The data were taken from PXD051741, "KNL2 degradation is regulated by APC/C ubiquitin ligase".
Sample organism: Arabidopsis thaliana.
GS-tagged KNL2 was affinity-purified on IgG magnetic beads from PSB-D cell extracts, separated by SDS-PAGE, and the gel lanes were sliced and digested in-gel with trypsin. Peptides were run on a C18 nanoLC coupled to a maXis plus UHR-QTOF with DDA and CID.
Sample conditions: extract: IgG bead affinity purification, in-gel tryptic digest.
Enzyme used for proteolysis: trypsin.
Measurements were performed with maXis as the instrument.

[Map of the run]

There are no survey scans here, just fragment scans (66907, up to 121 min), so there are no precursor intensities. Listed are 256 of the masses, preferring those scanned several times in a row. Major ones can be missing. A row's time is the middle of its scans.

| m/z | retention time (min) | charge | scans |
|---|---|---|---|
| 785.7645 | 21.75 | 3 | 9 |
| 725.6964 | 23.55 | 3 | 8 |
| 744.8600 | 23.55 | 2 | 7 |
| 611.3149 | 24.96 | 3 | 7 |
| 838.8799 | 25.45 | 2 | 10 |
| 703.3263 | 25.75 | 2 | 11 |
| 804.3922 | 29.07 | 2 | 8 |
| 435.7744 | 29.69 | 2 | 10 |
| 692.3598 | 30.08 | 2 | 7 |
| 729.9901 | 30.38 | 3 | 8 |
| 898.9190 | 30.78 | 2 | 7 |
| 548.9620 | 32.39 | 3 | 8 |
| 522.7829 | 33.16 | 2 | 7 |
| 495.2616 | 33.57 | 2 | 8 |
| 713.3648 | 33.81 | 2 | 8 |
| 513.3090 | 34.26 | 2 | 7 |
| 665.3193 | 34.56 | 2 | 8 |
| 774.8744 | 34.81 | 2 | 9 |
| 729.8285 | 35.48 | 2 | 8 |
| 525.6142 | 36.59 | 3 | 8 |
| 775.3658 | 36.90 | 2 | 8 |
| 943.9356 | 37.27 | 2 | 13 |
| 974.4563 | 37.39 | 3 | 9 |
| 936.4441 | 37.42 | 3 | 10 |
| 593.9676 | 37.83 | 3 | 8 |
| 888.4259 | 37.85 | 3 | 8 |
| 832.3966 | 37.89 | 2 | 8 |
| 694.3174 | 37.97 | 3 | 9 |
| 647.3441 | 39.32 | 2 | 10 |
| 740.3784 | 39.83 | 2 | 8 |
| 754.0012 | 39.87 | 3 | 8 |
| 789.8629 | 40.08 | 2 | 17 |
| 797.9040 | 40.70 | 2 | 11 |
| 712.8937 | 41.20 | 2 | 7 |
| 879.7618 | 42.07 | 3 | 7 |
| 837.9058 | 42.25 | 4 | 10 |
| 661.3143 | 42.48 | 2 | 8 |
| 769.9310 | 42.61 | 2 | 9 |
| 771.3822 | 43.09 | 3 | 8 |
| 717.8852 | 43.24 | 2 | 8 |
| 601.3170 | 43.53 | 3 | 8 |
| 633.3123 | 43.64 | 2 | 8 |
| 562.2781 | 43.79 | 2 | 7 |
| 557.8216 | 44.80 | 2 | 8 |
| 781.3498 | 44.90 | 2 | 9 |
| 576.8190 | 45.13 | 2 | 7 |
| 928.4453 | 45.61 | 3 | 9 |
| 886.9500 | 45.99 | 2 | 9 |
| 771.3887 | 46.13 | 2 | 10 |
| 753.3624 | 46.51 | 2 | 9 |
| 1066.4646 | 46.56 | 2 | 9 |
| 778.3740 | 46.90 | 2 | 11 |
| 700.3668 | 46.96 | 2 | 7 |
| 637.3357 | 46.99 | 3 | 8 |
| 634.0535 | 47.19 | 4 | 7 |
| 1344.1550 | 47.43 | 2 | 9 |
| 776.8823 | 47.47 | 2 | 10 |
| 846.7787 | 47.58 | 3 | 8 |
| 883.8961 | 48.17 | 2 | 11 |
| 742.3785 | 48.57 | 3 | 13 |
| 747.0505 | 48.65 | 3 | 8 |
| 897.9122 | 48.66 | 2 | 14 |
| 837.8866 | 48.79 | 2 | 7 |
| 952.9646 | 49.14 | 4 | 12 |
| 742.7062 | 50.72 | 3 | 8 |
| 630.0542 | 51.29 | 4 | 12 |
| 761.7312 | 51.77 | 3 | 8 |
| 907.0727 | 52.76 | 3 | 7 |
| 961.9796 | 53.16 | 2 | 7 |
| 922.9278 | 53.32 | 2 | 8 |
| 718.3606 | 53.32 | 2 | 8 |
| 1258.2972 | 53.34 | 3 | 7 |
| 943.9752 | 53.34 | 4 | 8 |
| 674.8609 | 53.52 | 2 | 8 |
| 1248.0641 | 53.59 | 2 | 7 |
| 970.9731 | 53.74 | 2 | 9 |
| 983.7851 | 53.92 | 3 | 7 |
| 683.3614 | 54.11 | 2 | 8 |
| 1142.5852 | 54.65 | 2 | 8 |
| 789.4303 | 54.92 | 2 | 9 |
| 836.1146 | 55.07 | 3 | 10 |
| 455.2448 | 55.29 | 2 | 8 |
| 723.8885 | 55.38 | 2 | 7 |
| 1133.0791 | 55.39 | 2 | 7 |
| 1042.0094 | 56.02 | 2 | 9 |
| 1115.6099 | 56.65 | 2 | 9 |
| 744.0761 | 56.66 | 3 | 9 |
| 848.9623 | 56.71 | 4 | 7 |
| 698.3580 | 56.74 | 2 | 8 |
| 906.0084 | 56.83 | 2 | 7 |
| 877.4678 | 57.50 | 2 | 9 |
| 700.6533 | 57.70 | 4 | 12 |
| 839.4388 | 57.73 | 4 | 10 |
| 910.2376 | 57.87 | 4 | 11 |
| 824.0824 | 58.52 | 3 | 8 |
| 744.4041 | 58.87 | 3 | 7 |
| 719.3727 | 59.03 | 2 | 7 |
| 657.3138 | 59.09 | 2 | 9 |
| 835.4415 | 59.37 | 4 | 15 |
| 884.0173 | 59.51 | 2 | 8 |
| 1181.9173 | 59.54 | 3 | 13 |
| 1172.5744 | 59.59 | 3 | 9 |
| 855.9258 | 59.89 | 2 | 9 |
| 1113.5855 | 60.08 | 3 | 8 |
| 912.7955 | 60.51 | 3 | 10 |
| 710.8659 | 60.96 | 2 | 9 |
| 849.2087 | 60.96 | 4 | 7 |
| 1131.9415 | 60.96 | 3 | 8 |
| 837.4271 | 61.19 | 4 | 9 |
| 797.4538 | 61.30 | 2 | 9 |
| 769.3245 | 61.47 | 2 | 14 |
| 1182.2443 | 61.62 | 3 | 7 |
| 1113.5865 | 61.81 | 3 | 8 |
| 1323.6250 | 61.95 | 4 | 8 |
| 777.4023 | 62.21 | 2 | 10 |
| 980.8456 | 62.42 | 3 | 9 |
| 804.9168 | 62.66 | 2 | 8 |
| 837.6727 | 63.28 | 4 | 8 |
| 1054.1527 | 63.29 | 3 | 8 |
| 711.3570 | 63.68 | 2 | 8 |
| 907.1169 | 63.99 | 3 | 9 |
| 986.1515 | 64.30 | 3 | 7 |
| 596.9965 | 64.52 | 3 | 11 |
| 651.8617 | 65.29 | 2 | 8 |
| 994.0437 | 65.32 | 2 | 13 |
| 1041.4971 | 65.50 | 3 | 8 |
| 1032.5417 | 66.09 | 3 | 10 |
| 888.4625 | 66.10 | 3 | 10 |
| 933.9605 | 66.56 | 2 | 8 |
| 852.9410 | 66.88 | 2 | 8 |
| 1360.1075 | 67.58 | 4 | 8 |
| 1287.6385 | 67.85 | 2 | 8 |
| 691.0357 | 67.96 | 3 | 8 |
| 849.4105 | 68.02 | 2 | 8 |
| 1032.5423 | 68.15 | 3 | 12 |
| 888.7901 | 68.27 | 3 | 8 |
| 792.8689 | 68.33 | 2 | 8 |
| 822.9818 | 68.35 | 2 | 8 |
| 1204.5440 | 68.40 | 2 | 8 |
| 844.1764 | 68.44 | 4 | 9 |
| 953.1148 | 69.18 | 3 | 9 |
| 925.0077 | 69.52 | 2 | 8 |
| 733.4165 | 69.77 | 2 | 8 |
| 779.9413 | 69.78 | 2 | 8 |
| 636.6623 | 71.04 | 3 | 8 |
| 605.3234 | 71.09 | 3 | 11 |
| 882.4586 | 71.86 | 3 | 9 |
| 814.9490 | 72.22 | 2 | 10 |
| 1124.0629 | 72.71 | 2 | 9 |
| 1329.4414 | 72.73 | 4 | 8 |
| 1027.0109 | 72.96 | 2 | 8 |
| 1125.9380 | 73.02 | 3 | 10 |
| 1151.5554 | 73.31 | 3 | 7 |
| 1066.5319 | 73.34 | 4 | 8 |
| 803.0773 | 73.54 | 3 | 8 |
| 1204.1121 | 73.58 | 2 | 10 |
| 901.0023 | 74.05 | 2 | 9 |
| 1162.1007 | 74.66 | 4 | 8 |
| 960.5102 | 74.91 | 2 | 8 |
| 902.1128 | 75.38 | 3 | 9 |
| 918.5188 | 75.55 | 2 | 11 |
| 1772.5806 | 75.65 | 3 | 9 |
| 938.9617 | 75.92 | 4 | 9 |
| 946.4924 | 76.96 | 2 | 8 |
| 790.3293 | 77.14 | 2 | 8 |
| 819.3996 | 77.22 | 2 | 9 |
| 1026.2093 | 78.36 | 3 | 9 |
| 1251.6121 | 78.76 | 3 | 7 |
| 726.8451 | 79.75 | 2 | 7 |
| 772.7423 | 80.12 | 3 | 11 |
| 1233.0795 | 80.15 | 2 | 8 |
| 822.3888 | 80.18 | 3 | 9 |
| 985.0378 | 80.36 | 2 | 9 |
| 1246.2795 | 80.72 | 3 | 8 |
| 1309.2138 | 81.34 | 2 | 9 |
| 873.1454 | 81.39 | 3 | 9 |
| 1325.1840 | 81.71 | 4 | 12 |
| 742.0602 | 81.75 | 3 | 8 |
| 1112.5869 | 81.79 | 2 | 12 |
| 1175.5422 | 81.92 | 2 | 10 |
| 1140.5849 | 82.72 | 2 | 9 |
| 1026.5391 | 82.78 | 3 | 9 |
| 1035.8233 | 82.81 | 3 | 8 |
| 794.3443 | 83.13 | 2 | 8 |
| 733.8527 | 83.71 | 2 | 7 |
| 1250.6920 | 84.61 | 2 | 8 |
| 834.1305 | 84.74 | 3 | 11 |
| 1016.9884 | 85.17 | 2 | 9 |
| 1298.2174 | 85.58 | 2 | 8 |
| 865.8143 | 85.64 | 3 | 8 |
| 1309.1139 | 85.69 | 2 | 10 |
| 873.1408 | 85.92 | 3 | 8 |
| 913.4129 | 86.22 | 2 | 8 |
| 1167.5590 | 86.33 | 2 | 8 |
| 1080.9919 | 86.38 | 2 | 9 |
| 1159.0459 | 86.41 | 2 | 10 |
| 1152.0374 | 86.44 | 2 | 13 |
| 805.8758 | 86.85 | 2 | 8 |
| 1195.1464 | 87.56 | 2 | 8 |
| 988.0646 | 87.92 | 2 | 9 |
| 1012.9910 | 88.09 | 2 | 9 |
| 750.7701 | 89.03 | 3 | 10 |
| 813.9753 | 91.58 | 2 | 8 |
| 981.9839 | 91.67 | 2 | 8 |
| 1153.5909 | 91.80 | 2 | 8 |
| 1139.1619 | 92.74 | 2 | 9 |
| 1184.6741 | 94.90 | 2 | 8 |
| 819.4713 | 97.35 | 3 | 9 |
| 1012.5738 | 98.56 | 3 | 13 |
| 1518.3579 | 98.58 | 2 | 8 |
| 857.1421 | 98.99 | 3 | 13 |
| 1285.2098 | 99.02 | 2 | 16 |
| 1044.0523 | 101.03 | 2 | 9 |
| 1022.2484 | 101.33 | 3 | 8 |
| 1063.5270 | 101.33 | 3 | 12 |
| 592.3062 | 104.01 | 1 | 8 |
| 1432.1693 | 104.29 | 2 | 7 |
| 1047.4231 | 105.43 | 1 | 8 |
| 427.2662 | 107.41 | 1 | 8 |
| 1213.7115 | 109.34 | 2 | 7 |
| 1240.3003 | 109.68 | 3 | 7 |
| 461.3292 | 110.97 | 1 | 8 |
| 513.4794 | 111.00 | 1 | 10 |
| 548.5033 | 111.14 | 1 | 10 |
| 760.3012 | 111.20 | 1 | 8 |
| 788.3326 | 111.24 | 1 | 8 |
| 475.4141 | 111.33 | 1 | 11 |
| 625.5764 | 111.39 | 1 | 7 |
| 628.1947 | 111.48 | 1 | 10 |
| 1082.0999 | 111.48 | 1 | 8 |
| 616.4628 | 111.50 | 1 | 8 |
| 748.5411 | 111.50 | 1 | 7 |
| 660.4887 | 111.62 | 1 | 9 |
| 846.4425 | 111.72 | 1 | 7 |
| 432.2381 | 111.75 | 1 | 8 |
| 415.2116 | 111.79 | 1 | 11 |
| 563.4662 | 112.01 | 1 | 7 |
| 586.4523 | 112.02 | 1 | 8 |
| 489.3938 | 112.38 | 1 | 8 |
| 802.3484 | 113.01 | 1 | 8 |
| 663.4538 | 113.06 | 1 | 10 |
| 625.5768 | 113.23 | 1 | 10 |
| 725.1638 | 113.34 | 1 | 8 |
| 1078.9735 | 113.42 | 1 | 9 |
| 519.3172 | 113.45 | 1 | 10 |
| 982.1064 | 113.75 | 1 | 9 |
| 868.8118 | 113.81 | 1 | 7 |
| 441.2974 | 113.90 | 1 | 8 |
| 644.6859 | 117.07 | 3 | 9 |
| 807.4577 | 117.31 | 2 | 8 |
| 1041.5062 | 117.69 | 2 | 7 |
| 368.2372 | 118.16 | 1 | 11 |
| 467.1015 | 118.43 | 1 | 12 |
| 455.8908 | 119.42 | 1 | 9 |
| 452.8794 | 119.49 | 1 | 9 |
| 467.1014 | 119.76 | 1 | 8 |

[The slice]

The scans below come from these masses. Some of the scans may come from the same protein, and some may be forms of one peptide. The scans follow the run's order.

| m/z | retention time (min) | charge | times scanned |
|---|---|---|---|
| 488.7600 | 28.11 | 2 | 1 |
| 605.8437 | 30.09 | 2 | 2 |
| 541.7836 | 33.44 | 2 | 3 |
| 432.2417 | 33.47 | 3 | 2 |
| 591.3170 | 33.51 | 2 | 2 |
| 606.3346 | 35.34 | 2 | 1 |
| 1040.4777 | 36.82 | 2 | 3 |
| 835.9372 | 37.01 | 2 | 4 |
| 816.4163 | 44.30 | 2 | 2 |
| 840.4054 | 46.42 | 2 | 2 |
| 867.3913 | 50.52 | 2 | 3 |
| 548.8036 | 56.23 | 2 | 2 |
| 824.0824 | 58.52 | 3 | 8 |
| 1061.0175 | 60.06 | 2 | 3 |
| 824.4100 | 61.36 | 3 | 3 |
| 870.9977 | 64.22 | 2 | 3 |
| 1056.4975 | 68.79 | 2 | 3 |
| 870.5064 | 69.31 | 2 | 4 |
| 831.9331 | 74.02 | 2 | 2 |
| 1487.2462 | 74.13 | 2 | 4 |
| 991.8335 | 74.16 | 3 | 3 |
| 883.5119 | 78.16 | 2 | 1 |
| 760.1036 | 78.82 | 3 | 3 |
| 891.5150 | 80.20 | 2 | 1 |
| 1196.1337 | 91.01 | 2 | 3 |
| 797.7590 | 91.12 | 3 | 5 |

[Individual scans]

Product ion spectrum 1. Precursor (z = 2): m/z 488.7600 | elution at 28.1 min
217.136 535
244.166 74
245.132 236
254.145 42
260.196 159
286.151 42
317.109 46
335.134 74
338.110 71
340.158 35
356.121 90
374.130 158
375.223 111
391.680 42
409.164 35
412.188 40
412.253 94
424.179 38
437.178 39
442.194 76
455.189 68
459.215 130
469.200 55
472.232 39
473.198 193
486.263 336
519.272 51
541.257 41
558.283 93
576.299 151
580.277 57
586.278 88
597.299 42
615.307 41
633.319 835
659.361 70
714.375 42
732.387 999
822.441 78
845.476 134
Annotation: 217.136 = a2; 245.132 = b2; 260.196 = y2; 317.109 = GSGD internal; 375.223 = y3; 519.272 = y5; 558.283 = y6-H2O; 576.299 = y6; 615.307 = y7-H2O; 633.319 = y7; 714.375 = y8-H2O; 732.387 = y8; 845.476 = y9
Leading candidate: MLVGGSGDIK
Confidence in the match: 0.99
Protein: T-complex protein 1 subunit zeta 1 (CCT6A, Q9M888) (or a close relative)

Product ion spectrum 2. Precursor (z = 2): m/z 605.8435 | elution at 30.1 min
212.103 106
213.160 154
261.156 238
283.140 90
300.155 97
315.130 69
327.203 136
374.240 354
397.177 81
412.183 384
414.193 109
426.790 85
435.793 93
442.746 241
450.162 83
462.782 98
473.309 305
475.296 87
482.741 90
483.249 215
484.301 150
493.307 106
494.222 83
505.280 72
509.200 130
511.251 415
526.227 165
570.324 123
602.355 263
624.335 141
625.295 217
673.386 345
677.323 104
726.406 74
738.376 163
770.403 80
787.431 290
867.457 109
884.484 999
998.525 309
Annotation: 212.103 = NP internal; 213.160 = b2; 261.156 = y2; 283.140 = PNA internal; 300.155 = AEV internal; 315.130 = NAE internal; 327.203 = b3; 374.240 = y3; 412.183 = PNAE internal; 442.746 = y8 2+; 473.309 = y4; 511.251 = PNAEV internal; 602.355 = y5; 624.335 = PNAEVL internal; 673.386 = y6; 738.376 = b7; 770.403 = y7-NH3; 787.431 = y7; 867.457 = y8-NH3; 884.484 = y8; 998.525 = y9
Leading candidate: VLNPNAEVLNK
Confidence in the match: 0.99
Protein: T-complex protein 1 subunit zeta 1 (CCT6A, Q9M888) (or a close relative)

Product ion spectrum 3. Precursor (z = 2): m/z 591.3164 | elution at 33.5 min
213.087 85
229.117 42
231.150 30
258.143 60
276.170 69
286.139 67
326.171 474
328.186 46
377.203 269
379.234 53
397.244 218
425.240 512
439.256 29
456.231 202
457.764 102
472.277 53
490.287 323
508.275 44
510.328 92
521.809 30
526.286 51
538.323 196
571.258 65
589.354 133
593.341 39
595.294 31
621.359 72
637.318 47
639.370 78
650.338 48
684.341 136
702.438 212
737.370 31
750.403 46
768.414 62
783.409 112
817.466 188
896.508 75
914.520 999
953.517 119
Annotation: 229.117 = b2; 258.143 = a3; 286.139 = b3; 456.231 = y4; 571.258 = y5; 684.341 = y6; 783.409 = y7; 953.517 = y9
Leading candidate: VEGLVLDHGSR
Confidence in the match: 0.50
Also possible: VEGIVLDHGSR (0.50)
These differ only by I and L, which have the same mass.
Protein: T-complex protein 1 subunit zeta 1 (CCT6A, Q9M888) (or a close relative)

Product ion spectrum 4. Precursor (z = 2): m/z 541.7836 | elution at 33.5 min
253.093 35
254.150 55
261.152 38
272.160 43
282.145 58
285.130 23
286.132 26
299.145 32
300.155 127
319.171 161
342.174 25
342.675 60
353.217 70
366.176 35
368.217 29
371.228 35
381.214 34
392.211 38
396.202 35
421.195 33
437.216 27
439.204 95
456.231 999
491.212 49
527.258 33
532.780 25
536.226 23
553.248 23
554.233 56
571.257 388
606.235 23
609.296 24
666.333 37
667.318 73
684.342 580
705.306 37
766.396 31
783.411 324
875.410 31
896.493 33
Annotation: 253.093 = DH internal; 272.160 = a3; 282.145 = b3-H2O; 286.132 = y5 2+; 300.155 = b3; 319.171 = y3; 342.675 = y6 2+; 366.176 = LDH internal; 381.214 = b4-H2O; 392.211 = y7 2+; 439.204 = y4-NH3; 456.231 = y4; 532.780 = prec-H2O 2+; 553.248 = y5-H2O; 554.233 = y5-NH3; 571.257 = y5; 666.333 = y6-H2O; 667.318 = y6-NH3; 684.342 = y6; 783.411 = y7; 896.493 = y8
Leading candidate: EGLVLDHGSR
Confidence in the match: 0.50
Also possible: EGIVLDHGSR (0.50)
These differ only by I and L, which have the same mass.
Protein: T-complex protein 1 subunit zeta 1 (CCT6A, Q9M888) (or a close relative)

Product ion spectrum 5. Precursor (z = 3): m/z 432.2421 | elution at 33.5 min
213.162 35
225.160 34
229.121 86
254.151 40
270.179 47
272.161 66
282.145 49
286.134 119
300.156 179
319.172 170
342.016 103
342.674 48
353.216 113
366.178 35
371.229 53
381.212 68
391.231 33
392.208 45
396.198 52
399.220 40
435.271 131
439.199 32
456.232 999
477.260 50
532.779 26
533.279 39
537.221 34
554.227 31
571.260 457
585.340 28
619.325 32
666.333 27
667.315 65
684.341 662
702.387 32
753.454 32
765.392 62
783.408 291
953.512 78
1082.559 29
Annotation: 213.162 = b2; 270.179 = GLV internal; 282.145 = EGL-H2O internal; 286.134 = y5 2+; 300.156 = EGL internal; 319.172 = y3; 342.674 = y6 2+; 366.178 = LDH internal; 371.229 = a4; 381.212 = b4-H2O; 392.208 = y7 2+; 399.220 = b4; 439.199 = y4-NH3; 456.232 = y4; 477.260 = y9 2+; 532.779 = y10-H2O 2+; 554.227 = y5-NH3; 571.260 = y5; 666.333 = y6-H2O; 667.315 = y6-NH3; 684.341 = y6; 765.392 = y7-H2O; 783.408 = y7; 953.512 = y9; 1082.559 = y10
Leading candidate: LVEGLVLDHGSR
Confidence in the match: 0.50
Also possible: LVEGIVLDHGSR (0.50)
These differ only by I and L, which have the same mass.
Protein: T-complex protein 1 subunit zeta 1 (CCT6A, Q9M888) (or a close relative)

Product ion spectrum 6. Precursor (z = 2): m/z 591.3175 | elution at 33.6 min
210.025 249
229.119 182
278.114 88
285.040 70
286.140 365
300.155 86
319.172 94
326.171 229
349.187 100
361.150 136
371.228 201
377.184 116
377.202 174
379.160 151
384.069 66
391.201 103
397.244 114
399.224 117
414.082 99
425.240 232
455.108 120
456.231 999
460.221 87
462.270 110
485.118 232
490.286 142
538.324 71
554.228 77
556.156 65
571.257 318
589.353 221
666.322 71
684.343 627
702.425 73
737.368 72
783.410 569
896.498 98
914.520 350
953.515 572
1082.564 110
Annotation: 229.119 = b2; 286.140 = b3; 300.155 = EGL internal; 319.172 = y3; 371.228 = a4; 399.224 = b4; 456.231 = y4; 554.228 = y5-NH3; 571.257 = y5; 684.343 = y6; 783.410 = y7; 896.498 = y8; 953.515 = y9; 1082.564 = y10
Leading candidate: VEGLVLDHGSR
Confidence in the match: 0.50
Also possible: VEGIVLDHGSR (0.50)
These differ only by I and L, which have the same mass.
Protein: T-complex protein 1 subunit zeta 1 (CCT6A, Q9M888) (or a close relative)

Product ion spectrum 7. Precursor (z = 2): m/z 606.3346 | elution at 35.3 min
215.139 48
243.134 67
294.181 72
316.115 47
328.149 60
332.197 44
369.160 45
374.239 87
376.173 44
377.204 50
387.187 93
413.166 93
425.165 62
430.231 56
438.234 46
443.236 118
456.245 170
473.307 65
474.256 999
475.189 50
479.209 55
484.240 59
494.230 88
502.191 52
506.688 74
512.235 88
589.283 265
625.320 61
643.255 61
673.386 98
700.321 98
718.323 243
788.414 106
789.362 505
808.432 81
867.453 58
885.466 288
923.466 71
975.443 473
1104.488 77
Compared with scan 2, this peptide measures about 0.98 Da heavier. The peaks in common include scan 2's y3, y4 and y6. Moved by the same mass, divided by the ion's charge: that scan's y7 to 788.414, y8 to 885.466, y8 2+ to 443.236.
Annotation: 374.239 = y3; 443.236 = y8 2+; 473.307 = y4; 673.386 = y6; 788.414 = y7; 867.453 = y8-H2O; 885.466 = y8
Leading candidate: VLNPN(deam)AEVLNK
Confidence in the match: 0.99
Protein: T-complex protein 1 subunit zeta 1 (CCT6A, Q9M888) (or a close relative)

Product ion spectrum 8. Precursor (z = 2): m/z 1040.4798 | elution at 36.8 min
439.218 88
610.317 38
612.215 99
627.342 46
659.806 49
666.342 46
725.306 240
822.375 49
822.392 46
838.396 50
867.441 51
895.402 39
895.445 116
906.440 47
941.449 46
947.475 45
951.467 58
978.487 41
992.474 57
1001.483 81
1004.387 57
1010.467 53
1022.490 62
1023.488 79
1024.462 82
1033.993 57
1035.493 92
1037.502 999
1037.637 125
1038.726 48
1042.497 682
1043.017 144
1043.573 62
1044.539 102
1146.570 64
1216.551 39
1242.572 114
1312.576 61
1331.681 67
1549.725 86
Annotation: 439.218 = y3; 612.215 = b5; 725.306 = b6; 838.396 = b7; 867.441 = y7; 1242.572 = y10; 1312.576 = b11
Leading candidate: AENC(cam)HILTC(cam)NVSLEYEK
Confidence in the match: 0.90
Protein: T-complex protein 1 subunit zeta 1 (CCT6A, Q9M888) (or a close relative)

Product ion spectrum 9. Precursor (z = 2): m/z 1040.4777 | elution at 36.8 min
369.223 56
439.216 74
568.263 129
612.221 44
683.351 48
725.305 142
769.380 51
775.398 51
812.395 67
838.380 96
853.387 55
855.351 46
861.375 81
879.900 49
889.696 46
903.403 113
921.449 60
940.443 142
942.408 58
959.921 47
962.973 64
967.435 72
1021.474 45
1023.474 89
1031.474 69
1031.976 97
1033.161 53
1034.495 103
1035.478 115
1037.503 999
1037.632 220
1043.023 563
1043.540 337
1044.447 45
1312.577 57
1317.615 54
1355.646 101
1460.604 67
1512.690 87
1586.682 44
Same precursor as scan 8 and at about the same time. The peaks in common include that scan's b5, b6, b7, b11 and y3.
Annotation: 439.216 = y3; 568.263 = y4; 612.221 = b5; 725.305 = b6; 838.380 = b7; 940.443 = y15 2+; 967.435 = b16 2+; 1031.474 = prec-H2O 2+; 1031.976 = prec-NH3 2+; 1312.577 = b11; 1355.646 = y11; 1512.690 = b13
Leading candidate: AENC(cam)HILTC(cam)NVSLEYEK
Confidence in the match: 0.99
Protein: T-complex protein 1 subunit zeta 1 (CCT6A, Q9M888) (or a close relative)

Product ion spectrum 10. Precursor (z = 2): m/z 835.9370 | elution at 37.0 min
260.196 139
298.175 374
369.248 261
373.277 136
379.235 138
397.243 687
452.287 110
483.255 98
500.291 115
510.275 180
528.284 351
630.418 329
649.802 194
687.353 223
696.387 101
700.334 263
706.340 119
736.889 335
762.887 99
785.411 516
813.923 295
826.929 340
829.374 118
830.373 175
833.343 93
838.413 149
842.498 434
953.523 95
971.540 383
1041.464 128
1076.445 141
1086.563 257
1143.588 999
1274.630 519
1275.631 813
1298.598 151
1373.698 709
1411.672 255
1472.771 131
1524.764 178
Annotation: 260.196 = y2; 298.175 = b3; 369.248 = a4; 373.277 = y3; 379.235 = b4-H2O; 397.243 = b4; 500.291 = a5; 510.275 = b5-H2O; 528.284 = b5; 630.418 = y5; 649.802 = b12 2+; 687.353 = y12 2+; 700.334 = b7; 706.340 = b13 2+; 736.889 = y13 2+; 762.887 = b14 2+; 785.411 = y14 2+; 826.929 = prec-H2O 2+; 829.374 = b8; 842.498 = y7; 953.523 = y8-H2O; 971.540 = y8; 1041.464 = b10; 1086.563 = y9; 1143.588 = y10; 1274.630 = y11; 1298.598 = b12; 1373.698 = y12; 1411.672 = b13; 1472.771 = y13; 1524.764 = b14
Leading candidate: TPVVMGDEPDKEILK
Confidence in the match: 0.99
Protein: T-complex protein 1 subunit zeta 1 (CCT6A, Q9M888)

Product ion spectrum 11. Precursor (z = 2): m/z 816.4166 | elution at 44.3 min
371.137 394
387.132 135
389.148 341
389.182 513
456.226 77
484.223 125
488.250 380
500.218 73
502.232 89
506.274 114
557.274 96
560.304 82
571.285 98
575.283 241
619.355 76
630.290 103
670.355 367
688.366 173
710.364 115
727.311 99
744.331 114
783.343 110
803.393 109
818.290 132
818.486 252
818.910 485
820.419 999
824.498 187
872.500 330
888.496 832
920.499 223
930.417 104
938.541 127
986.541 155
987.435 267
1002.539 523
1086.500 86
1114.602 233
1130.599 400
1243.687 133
Annotation: 371.137 = b3-H2O; 389.148 = b3; 484.223 = b4-H2O; 502.232 = b4; 506.274 = y4; 619.355 = y5; 630.290 = b5; 727.311 = b6-NH3; 744.331 = b6; 824.498 = y8-CH4SO; 888.496 = y8; 938.541 = y9-CH4SO; 1002.539 = y9; 1130.599 = y10; 1243.687 = y11
Leading candidate: EMQIQNPTAIM(ox)IAR
Confidence in the match: 0.90
Protein: T-complex protein 1 subunit zeta 1 (CCT6A, Q9M888) (or a close relative)

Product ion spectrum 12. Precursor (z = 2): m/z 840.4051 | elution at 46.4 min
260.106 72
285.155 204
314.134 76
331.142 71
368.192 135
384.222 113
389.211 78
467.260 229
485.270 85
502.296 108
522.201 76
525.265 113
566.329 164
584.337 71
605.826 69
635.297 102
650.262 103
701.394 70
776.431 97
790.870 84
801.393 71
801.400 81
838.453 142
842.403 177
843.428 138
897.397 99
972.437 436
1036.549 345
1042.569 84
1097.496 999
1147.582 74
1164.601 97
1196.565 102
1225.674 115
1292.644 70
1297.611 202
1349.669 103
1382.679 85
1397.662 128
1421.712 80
Annotation: 260.106 = b2; 331.142 = b3; 389.211 = y3; 485.270 = y4-NH3; 502.296 = y4; 790.870 = y14 2+; 1292.644 = y11; 1349.669 = y12
Leading candidate: VC(cam)AGN(deam)DNSFVILNQK
Confidence in the match: 0.40
Also possible: VC(cam)AGNDN(deam)SFVILNQK (0.40)
The fragments leave the site open.
Protein: T-complex protein 1 subunit zeta 1 (CCT6A, Q9M888), if the peptide is right

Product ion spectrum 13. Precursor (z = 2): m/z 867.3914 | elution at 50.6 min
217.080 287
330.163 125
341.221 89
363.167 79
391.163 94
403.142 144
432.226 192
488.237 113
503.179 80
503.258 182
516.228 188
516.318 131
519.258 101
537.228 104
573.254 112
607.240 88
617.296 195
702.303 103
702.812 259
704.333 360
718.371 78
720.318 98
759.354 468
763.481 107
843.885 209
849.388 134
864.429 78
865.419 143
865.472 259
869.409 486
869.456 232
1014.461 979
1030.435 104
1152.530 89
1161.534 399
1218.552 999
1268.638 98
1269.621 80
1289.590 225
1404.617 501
Annotation: 217.080 = b2; 330.163 = b3; 391.163 = N(deam)AGF internal; 432.226 = y3; 488.237 = a5; 503.258 = y4; 516.228 = b5; 573.254 = b6; 617.296 = y5; 702.303 = b7-H2O; 702.812 = y12 2+; 704.333 = y6; 720.318 = b7; 759.354 = y13 2+; 849.388 = b8-H2O; 1014.461 = y8; 1161.534 = y9; 1218.552 = y10; 1289.590 = y11; 1404.617 = y12
Leading candidate: SEIN(deam)AGFFYSNAEQR
Confidence in the match: 0.99
Protein: T-complex protein 1 subunit zeta 1 (CCT6A, Q9M888) (or a close relative)

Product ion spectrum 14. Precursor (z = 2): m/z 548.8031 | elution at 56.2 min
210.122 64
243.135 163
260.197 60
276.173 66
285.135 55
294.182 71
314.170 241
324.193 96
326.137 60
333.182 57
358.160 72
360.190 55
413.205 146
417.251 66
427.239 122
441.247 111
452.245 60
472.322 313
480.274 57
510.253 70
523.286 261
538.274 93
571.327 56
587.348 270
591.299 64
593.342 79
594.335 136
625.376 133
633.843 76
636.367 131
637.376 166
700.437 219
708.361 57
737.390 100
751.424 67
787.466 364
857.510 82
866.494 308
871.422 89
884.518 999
Annotation: 294.182 = y5 2+; 413.205 = PSLD internal; 472.322 = y4; 510.253 = b5; 587.348 = y5; 700.437 = y6; 787.466 = y7; 866.494 = y8-H2O; 884.518 = y8
Leading candidate: DPPSLDLLAR
Confidence in the match: 0.99
Protein: T-complex protein 1 subunit zeta 1 (CCT6A, Q9M888) (or a close relative)

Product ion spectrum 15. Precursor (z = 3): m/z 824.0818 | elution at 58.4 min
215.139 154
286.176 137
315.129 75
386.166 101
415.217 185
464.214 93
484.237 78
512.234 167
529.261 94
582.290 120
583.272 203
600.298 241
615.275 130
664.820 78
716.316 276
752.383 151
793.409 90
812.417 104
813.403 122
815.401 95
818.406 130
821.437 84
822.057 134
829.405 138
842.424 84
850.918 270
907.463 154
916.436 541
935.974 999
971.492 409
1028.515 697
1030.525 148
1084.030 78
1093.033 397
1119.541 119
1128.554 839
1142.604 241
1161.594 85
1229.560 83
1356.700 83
Annotation: 215.139 = b2; 286.176 = b3; 315.129 = AEN internal; 386.166 = AENA internal; 415.217 = b4; 512.234 = b5-NH3; 529.261 = b5; 582.290 = b6-H2O; 583.272 = b6-NH3; 600.298 = b6; 615.275 = y5; 716.316 = y6; 793.409 = y14 2+; 818.406 = prec-NH3 3+; 829.405 = y7; 850.918 = y15 2+; 907.463 = y16 2+; 916.436 = y8; 935.974 = y17 2+; 971.492 = y18 2+; 1028.515 = y19 2+; 1084.030 = y20-H2O 2+; 1093.033 = y20 2+; 1119.541 = y21-H2O 2+; 1128.554 = y21 2+; 1142.604 = y10; 1229.560 = b12; 1356.700 = y12
Leading candidate: TLAENAGLDTQDVIISLTSEHDK
Confidence in the match: 0.99
Protein: T-complex protein 1 subunit zeta 1 (CCT6A, Q9M888) (or a close relative)

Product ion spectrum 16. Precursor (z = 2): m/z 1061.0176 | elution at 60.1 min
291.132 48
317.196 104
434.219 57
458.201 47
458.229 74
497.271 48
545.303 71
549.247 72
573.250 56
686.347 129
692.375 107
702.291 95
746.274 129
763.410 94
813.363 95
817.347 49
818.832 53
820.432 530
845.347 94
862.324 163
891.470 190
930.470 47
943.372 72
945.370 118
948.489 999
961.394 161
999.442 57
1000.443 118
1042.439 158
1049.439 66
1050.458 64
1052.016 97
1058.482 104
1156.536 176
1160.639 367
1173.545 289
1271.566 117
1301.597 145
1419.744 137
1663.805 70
Annotation: 317.196 = y3; 458.229 = b4; 545.303 = y5; 573.250 = b5; 692.375 = y6; 702.291 = b6; 763.410 = y7; 820.432 = y8; 862.324 = b7; 891.470 = y9; 930.470 = y10-H2O; 943.372 = b8-H2O; 948.489 = y10; 961.394 = b8; 1042.439 = b9-H2O; 1052.016 = prec-H2O 2+; 1160.639 = y12; 1173.545 = b10; 1301.597 = b12; 1419.744 = y14; 1663.805 = y16
Leading candidate: NTLEDEC(cam)VVLGAGAFEVAAR
Confidence in the match: 0.50
Also possible: NTIEDEC(cam)VVLGAGAFEVAAR (0.50)
These differ only by I and L, which have the same mass.
Protein: T-complex protein 1 subunit zeta 1 (CCT6A, Q9M888) (or a close relative)

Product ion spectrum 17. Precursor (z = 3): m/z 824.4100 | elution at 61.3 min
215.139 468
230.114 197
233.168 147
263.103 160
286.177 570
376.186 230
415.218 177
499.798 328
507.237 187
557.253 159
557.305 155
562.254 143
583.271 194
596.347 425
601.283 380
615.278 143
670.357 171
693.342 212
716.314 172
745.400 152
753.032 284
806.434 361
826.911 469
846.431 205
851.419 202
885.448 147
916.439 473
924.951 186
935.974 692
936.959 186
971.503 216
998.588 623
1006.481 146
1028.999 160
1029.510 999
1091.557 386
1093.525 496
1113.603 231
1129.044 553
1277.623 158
Relative to scan 15, this peptide measures about 0.98 Da heavier. Shared peaks include scan 15's b2, b3, b4, y5, y6, y8, y17 2+ and y18 2+. Moved by the same mass, divided by the ion's charge: that scan's b6 to 601.283, y19 2+ to 1028.999, y20 2+ to 1093.525, y21 2+ to 1129.044.
Annotation: 215.139 = b2; 230.114 = TQ internal; 286.177 = b3; 415.218 = b4; 583.271 = b6-H2O; 601.283 = b6; 615.278 = y5; 716.314 = y6; 753.032 = y21 3+; 916.439 = y8; 935.974 = y17 2+; 971.503 = y18 2+; 1028.999 = y19 2+; 1029.510 = y9; 1093.525 = y20 2+; 1129.044 = y21 2+
Leading candidate: TLAEN(deam)AGLDTQDVIISLTSEHDK
Confidence in the match: 0.90
Protein: T-complex protein 1 subunit zeta 1 (CCT6A, Q9M888) (or a close relative)

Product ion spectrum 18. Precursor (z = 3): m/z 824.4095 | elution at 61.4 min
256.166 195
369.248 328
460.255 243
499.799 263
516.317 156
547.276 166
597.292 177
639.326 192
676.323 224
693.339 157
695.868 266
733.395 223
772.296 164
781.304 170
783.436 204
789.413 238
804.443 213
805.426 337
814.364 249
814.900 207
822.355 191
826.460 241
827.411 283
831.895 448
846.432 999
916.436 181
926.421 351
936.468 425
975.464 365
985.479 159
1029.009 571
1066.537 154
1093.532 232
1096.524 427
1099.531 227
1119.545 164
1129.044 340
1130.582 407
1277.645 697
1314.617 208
Annotation: 916.436 = y8; 936.468 = y17 2+; 1029.009 = y19 2+; 1093.532 = y20 2+; 1129.044 = y21 2+
Leading candidate: TLAENAGLDTQ(deam)DVIISLTSEHDK
Confidence in the match: 0.25
Also possible: TLAEN(deam)AGLDTQDVIISLTSEHDK (0.05)
The fragments leave the site open.
Protein: T-complex protein 1 subunit zeta 1 (CCT6A, Q9M888) (or a close relative), if the peptide is right

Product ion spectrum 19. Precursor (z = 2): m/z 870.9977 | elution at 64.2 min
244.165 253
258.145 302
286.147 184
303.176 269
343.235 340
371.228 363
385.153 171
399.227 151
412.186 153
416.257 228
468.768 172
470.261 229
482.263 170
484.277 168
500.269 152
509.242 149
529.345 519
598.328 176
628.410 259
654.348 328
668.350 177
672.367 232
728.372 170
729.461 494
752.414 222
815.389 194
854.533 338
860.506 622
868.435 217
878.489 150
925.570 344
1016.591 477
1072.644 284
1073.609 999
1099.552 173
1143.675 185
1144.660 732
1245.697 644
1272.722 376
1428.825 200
Annotation: 244.165 = y2; 343.235 = y3; 399.227 = LGVE internal; 598.328 = b6; 854.533 = y8; 925.570 = y9; 1072.644 = y10; 1143.675 = y11; 1272.722 = y12; 1428.825 = y14
Leading candidate: AQLGVEAFAN(deam)ALLVVPK
Confidence in the match: 0.95
Protein: T-complex protein 1 subunit zeta 1 (CCT6A, Q9M888) (or a close relative)

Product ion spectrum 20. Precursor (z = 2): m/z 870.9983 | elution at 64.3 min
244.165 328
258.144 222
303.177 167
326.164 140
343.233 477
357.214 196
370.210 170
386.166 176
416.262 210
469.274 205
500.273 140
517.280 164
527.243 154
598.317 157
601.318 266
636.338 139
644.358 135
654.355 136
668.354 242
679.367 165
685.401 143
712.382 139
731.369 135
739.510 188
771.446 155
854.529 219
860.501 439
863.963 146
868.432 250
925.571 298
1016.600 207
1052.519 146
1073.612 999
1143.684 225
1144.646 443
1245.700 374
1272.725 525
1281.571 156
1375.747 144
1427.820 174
The same precursor as scan 19 and at about the same time. Recurring here: that scan's b6, y2, y3, y8, y9, y11 and y12.
Annotation: 244.165 = y2; 343.233 = y3; 370.210 = b4; 469.274 = b5; 598.317 = b6; 739.510 = y7; 771.446 = y15 2+; 854.529 = y8; 925.571 = y9; 1143.684 = y11; 1272.725 = y12
Leading candidate: AQLGVEAFAN(deam)ALLVVPK
Confidence in the match: 0.99
Protein: T-complex protein 1 subunit zeta 1 (CCT6A, Q9M888) (or a close relative)

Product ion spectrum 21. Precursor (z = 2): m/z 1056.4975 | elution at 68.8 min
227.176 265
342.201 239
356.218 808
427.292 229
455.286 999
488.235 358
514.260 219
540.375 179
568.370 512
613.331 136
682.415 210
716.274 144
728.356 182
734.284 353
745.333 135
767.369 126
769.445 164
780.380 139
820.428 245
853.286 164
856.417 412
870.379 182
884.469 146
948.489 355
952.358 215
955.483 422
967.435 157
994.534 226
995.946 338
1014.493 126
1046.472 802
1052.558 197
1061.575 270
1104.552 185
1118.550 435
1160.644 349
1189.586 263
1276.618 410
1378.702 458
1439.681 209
Annotation: 820.428 = y8; 853.286 = b7; 948.489 = y10; 952.358 = b8; 1061.575 = y11; 1160.644 = y12
Leading candidate: NTLEDEC(triox)VVLGAGAFEVAAR
Confidence in the match: 0.20
Also possible: NTIEDEC(triox)VVLGAGAFEVAAR (0.20)
These differ only by I and L, which have the same mass.
Protein: T-complex protein 1 subunit zeta 1 (CCT6A, Q9M888) (or a close relative), if the peptide is right

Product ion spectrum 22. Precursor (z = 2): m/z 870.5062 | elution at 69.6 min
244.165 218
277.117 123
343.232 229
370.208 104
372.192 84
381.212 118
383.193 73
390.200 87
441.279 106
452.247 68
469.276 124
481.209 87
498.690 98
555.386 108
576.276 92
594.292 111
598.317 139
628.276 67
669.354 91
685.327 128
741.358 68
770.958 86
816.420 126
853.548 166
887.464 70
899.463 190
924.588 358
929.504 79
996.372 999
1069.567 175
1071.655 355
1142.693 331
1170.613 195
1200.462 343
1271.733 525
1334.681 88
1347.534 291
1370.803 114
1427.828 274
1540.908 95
Compared with scan 19, this peptide measures about 0.98 Da lighter. Shared peaks include scan 19's b6, y2 and y3. Shifted by that mass: that scan's y8 to 853.548, y9 to 924.588, y10 to 1071.655, y11 to 1142.693, y12 to 1271.733.
Annotation: 244.165 = y2; 343.232 = y3; 370.208 = b4; 441.279 = a5; 452.247 = b5-NH3; 469.276 = b5; 555.386 = y5; 598.317 = b6; 669.354 = b7; 770.958 = y15 2+; 816.420 = b8; 853.548 = y8; 887.464 = b9; 924.588 = y9; 1071.655 = y10; 1142.693 = y11; 1271.733 = y12; 1370.803 = y13; 1427.828 = y14; 1540.908 = y15
Leading candidate: AQLGVEAFANALLVVPK
Confidence in the match: 0.99
Protein: T-complex protein 1 subunit zeta 1 (CCT6A, Q9M888) (or a close relative)

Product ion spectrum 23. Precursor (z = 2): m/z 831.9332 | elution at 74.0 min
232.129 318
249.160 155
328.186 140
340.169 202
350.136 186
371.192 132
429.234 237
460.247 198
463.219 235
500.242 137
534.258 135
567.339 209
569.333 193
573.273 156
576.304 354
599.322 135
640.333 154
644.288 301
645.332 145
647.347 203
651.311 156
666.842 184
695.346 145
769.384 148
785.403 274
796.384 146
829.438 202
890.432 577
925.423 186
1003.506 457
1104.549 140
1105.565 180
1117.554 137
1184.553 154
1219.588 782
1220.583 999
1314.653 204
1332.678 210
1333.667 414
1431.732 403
Annotation: 232.129 = y2; 249.160 = a2; 328.186 = DIV internal; 350.136 = YEG internal; 371.192 = EGLA internal; 429.234 = TDIV internal; 463.219 = b4; 576.304 = b5; 647.347 = b6; 890.432 = b8; 1003.506 = b9; 1104.549 = b10; 1219.588 = b11; 1220.583 = b11 M+1; 1314.653 = b12-H2O; 1332.678 = b12; 1431.732 = b13
Leading candidate: LYEGLADQLTDIVVN
Confidence in the match: 0.99
Protein: T-complex protein 1 subunit zeta 1 (CCT6A, Q9M888) (or a close relative)

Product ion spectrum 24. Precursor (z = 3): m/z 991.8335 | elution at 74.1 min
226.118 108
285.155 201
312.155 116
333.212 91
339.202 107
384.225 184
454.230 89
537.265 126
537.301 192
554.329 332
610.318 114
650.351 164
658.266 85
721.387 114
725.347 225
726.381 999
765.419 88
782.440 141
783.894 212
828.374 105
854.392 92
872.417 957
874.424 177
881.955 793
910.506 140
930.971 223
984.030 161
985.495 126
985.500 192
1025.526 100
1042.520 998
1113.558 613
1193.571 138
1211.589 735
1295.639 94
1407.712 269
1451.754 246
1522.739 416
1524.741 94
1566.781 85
Annotation: 226.118 = PQ internal; 285.155 = b3; 312.155 = PVD internal; 333.212 = y3; 339.202 = PQL internal; 384.225 = b4; 454.230 = DPQL internal; 537.265 = PVDPQ internal; 537.301 = b6-NH3; 554.329 = b6; 610.318 = y5; 650.351 = PVDPQL internal; 725.347 = y6; 726.381 = y13 2+; 765.419 = b8-NH3; 782.440 = b8; 783.894 = y14 2+; 872.417 = y7; 881.955 = y16 2+; 910.506 = b9; 985.500 = y8; 1025.526 = b10; 1042.520 = y9; 1113.558 = y10; 1193.571 = b12-H2O; 1211.589 = b12; 1295.639 = y24 2+; 1407.712 = b14; 1451.754 = y13; 1522.739 = b15; 1566.781 = y14
Leading candidate: GNIVGLDLQDGEPVDPQLAGIFDNYSVK
Confidence in the match: 0.99
Protein: T-complex protein 1 subunit zeta 1 (CCT6A, Q9M888)

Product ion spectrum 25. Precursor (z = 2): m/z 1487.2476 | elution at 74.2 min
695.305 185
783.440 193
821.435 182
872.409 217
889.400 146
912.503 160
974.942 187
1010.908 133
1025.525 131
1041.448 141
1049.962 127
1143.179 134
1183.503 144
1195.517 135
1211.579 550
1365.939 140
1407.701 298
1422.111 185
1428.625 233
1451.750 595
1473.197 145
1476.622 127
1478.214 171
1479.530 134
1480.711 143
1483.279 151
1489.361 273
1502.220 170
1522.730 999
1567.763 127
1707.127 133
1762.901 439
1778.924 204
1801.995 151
Same neutral mass as scan 24, in a different charge state and at about the same time. Recurring here: that scan's b10, b12, b14, b15, y7 and y13.
Annotation: 872.409 = y7; 1025.525 = b10; 1211.579 = b12; 1407.701 = b14; 1451.750 = y13; 1478.214 = prec-H2O 2+; 1522.730 = b15; 1762.901 = y16
Leading candidate: GNIVGLDLQDGEPVDPQLAGIFDNYSVK
Confidence in the match: 0.60
Protein: T-complex protein 1 subunit zeta 1 (CCT6A, Q9M888), if the peptide is right

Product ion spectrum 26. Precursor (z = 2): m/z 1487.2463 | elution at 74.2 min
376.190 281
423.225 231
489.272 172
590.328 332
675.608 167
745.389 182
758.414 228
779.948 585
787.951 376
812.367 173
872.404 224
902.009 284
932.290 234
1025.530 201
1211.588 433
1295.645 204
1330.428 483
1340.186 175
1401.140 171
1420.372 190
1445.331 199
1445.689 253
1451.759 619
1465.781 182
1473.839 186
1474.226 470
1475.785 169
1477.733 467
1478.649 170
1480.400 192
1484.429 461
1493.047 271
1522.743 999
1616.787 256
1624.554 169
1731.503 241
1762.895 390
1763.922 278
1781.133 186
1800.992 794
The same neutral mass as scan 24, at another charge and at about the same time. The peaks in common include that scan's b10, b12, b15, y7, y13 and y24 2+.
Annotation: 376.190 = IFD internal; 872.404 = y7; 1025.530 = b10; 1211.588 = b12; 1295.645 = y24 2+; 1451.759 = y13; 1522.743 = b15; 1762.895 = y16
Leading candidate: GNIVGLDLQDGEPVDPQLAGIFDNYSVK
Confidence in the match: 0.60
Protein: T-complex protein 1 subunit zeta 1 (CCT6A, Q9M888), if the peptide is right

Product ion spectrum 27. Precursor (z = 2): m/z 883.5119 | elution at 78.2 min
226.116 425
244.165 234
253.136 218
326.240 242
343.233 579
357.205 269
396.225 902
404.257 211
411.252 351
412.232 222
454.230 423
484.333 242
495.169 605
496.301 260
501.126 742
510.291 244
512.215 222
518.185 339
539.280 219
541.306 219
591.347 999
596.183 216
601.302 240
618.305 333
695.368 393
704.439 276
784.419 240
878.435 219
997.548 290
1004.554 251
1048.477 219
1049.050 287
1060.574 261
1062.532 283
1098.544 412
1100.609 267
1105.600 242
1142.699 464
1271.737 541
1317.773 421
Compared with scan 22, this peptide measures about 26.01 Da heavier. The peaks in common include that scan's y2, y3, y11 and y12. Shifted by that mass: scan 22's b4 to 396.225, b7 to 695.368.
Annotation: 226.116 = b2; 244.165 = y2; 343.233 = y3; 396.225 = b4; 695.368 = b7; 1098.544 = b11; 1142.699 = y11; 1271.737 = y12
Leading candidate: (+26)-AQLGVEAFANALLVVPK
Confidence in the match: 0.90
Protein: T-complex protein 1 subunit zeta 1 (CCT6A, Q9M888) (or a close relative)

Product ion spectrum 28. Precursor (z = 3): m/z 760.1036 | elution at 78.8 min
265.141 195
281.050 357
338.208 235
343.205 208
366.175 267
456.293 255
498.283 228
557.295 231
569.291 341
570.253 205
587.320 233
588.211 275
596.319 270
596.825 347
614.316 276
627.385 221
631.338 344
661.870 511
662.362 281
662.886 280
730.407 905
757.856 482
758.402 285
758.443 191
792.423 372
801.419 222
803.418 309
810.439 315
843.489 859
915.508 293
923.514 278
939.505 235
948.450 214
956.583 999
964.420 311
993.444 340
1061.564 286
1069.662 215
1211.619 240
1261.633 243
Annotation: 338.208 = b3-NH3; 557.295 = b5; 614.316 = b6; 631.338 = y5; 730.407 = y6; 792.423 = b8-H2O; 810.439 = b8; 843.489 = y7; 923.514 = b9; 956.583 = y8; 1069.662 = y9
Leading candidate: QLIN(deam)SGPVIASQLLLVDEVIR
Confidence in the match: 0.55
Also possible: Q(deam)LINSGPVIASQLLLVDEVIR (0.30)
The fragments leave the site open.
Protein: T-complex protein 1 subunit zeta 1 (CCT6A, Q9M888) (or a close relative)

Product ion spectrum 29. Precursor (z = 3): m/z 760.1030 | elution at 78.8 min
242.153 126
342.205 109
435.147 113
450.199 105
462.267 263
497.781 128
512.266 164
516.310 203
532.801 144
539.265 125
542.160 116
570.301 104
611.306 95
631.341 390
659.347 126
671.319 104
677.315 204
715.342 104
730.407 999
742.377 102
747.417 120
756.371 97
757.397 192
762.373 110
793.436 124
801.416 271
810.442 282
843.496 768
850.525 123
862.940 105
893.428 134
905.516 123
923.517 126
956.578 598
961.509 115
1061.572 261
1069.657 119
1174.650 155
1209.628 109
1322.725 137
Annotation: 242.153 = b2; 516.310 = y4; 631.341 = y5; 730.407 = y6; 810.442 = b8; 843.496 = y7; 905.516 = b9-H2O; 923.517 = b9; 956.578 = y8; 1069.657 = y9; 1209.628 = b12; 1322.725 = b13
Leading candidate: QLIN(deam)SGPVIASQLLLVDEVIR
Confidence in the match: 0.75
Also possible: Q(deam)LINSGPVIASQLLLVDEVIR (0.05)
The fragments leave the site open.
Protein: T-complex protein 1 subunit zeta 1 (CCT6A, Q9M888) (or a close relative), if the peptide is right

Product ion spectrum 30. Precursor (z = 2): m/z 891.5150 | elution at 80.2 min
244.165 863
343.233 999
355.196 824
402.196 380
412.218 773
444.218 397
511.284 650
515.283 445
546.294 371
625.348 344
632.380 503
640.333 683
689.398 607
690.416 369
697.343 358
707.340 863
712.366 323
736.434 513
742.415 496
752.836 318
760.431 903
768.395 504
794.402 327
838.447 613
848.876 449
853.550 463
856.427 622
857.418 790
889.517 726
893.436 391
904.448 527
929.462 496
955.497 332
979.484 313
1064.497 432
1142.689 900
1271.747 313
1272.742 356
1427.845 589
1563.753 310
Annotation: 244.165 = y2; 343.233 = y3; 355.196 = b3; 412.218 = b4; 511.284 = b5; 640.333 = b6; 853.550 = y8; 929.462 = b9; 1142.689 = y11; 1271.747 = y12; 1272.742 = y12 M+1
Leading candidate: (ac)-AQLGVEAFANALLVVPK
Confidence in the match: 0.40
Protein: T-complex protein 1 subunit zeta 1 (CCT6A, Q9M888) (or a close relative), if the peptide is right

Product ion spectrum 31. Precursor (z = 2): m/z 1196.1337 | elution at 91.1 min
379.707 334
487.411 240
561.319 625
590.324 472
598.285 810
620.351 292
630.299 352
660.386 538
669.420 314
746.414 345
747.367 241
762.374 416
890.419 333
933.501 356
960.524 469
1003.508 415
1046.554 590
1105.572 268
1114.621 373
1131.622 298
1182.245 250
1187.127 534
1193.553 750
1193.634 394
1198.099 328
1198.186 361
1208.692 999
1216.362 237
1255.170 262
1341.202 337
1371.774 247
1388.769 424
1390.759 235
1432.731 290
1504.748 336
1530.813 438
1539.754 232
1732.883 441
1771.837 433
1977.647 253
Against scan 23, this peptide measures about 728.40 Da heavier. The peaks in common include scan 23's b8 and b9. Shifted by that mass: scan 23's y2 to 960.524 (y8 here).
Annotation: 561.319 = y4; 660.386 = y5; 762.374 = b7; 890.419 = b8; 960.524 = y8; 1003.508 = b9; 1187.127 = prec-H2O 2+; 1388.769 = y12; 1530.813 = b14
Leading candidate: LYEGLADQLTDIVVNSVLC(cam)IR
Confidence in the match: 0.90
Protein: T-complex protein 1 subunit zeta 1 (CCT6A, Q9M888) (or a close relative)

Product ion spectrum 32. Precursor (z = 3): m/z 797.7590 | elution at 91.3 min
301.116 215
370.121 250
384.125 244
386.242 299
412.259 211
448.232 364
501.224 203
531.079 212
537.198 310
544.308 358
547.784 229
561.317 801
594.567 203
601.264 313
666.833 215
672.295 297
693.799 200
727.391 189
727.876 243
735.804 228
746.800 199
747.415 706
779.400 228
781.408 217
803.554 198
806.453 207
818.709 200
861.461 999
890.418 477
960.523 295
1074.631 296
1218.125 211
Same neutral mass as scan 31, in a different charge state and at about the same time. Shared peaks include that scan's b8, y4 and y8.
Annotation: 448.232 = y3; 561.317 = y4; 747.415 = y6; 806.453 = y14-H2O 2+; 861.461 = y7; 890.418 = b8; 960.523 = y8
Leading candidate: LYEGLADQLTDIVVNSVLC(cam)IR
Confidence in the match: 0.90
Protein: T-complex protein 1 subunit zeta 1 (CCT6A, Q9M888) (or a close relative)

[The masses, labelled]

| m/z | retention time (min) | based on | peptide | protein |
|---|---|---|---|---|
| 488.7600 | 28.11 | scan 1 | MLVGGSGDIK | CCT6A (or a close relative) |
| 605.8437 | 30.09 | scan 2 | VLNPNAEVLNK | CCT6A (or a close relative) |
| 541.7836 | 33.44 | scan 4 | EGLVLDHGSR (I or L uncertain) | CCT6A (or a close relative) |
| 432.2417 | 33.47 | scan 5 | LVEGLVLDHGSR (I or L uncertain) | CCT6A (or a close relative) |
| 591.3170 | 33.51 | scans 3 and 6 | VEGLVLDHGSR (I or L uncertain) | CCT6A (or a close relative) |
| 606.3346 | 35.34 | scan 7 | VLNPN(deam)AEVLNK | CCT6A (or a close relative) |
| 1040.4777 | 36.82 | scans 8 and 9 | AENC(cam)HILTC(cam)NVSLEYEK | CCT6A (or a close relative) |
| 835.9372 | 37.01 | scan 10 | TPVVMGDEPDKEILK | CCT6A |
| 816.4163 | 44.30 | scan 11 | EMQIQNPTAIM(ox)IAR | CCT6A (or a close relative) |
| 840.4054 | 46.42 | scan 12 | VC(cam)AGN(deam)DNSFVILNQK (only a guess) | CCT6A, if the peptide is right |
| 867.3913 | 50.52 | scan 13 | SEIN(deam)AGFFYSNAEQR | CCT6A (or a close relative) |
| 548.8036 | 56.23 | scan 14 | DPPSLDLLAR | CCT6A (or a close relative) |
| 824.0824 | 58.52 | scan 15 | TLAENAGLDTQDVIISLTSEHDK | CCT6A (or a close relative) |
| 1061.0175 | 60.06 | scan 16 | NTLEDEC(cam)VVLGAGAFEVAAR (I or L uncertain) | CCT6A (or a close relative) |
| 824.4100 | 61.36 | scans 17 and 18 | TLAEN(deam)AGLDTQDVIISLTSEHDK | CCT6A (or a close relative) |
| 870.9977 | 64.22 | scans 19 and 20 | AQLGVEAFAN(deam)ALLVVPK | CCT6A (or a close relative) |
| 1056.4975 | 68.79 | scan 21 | NTLEDEC(triox)VVLGAGAFEVAAR (only a guess) | CCT6A (or a close relative), if the peptide is right |
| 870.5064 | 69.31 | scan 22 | AQLGVEAFANALLVVPK | CCT6A (or a close relative) |
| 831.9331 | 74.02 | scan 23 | LYEGLADQLTDIVVN | CCT6A (or a close relative) |
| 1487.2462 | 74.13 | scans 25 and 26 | GNIVGLDLQDGEPVDPQLAGIFDNYSVK (uncertain) | CCT6A, if the peptide is right |
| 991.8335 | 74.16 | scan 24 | GNIVGLDLQDGEPVDPQLAGIFDNYSVK | CCT6A |
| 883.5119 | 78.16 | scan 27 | (+26)-AQLGVEAFANALLVVPK | CCT6A (or a close relative) |
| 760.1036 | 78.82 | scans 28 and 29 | QLIN(deam)SGPVIASQLLLVDEVIR (uncertain) | CCT6A (or a close relative), if the peptide is right |
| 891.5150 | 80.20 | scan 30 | (ac)-AQLGVEAFANALLVVPK (only a guess) | CCT6A (or a close relative), if the peptide is right |
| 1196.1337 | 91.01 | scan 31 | LYEGLADQLTDIVVNSVLC(cam)IR | CCT6A (or a close relative) |
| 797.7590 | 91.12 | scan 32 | LYEGLADQLTDIVVNSVLC(cam)IR | CCT6A (or a close relative) |

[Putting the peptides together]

- Scans 1, 2, 3, 4, 5, 6, 7, 8, 9, 10, 11, 13, 14, 15, 16, 17, 19, 20, 22, 23, 24, 27, 28, 31 and 32: 17 peptides of T-complex protein 1 subunit zeta 1 (CCT6A, Q9M888). These scans cover residues 5-15, 45-54, 65-78, 138-152, 163-183, 209-220, 228-259, 301-310, 403-422, 437-504 and 506-526 of its 535 residues. 15 of the peptides could also come from a close relative. Scans 12, 18, 21, 25, 26, 29 and 30 may belong here too.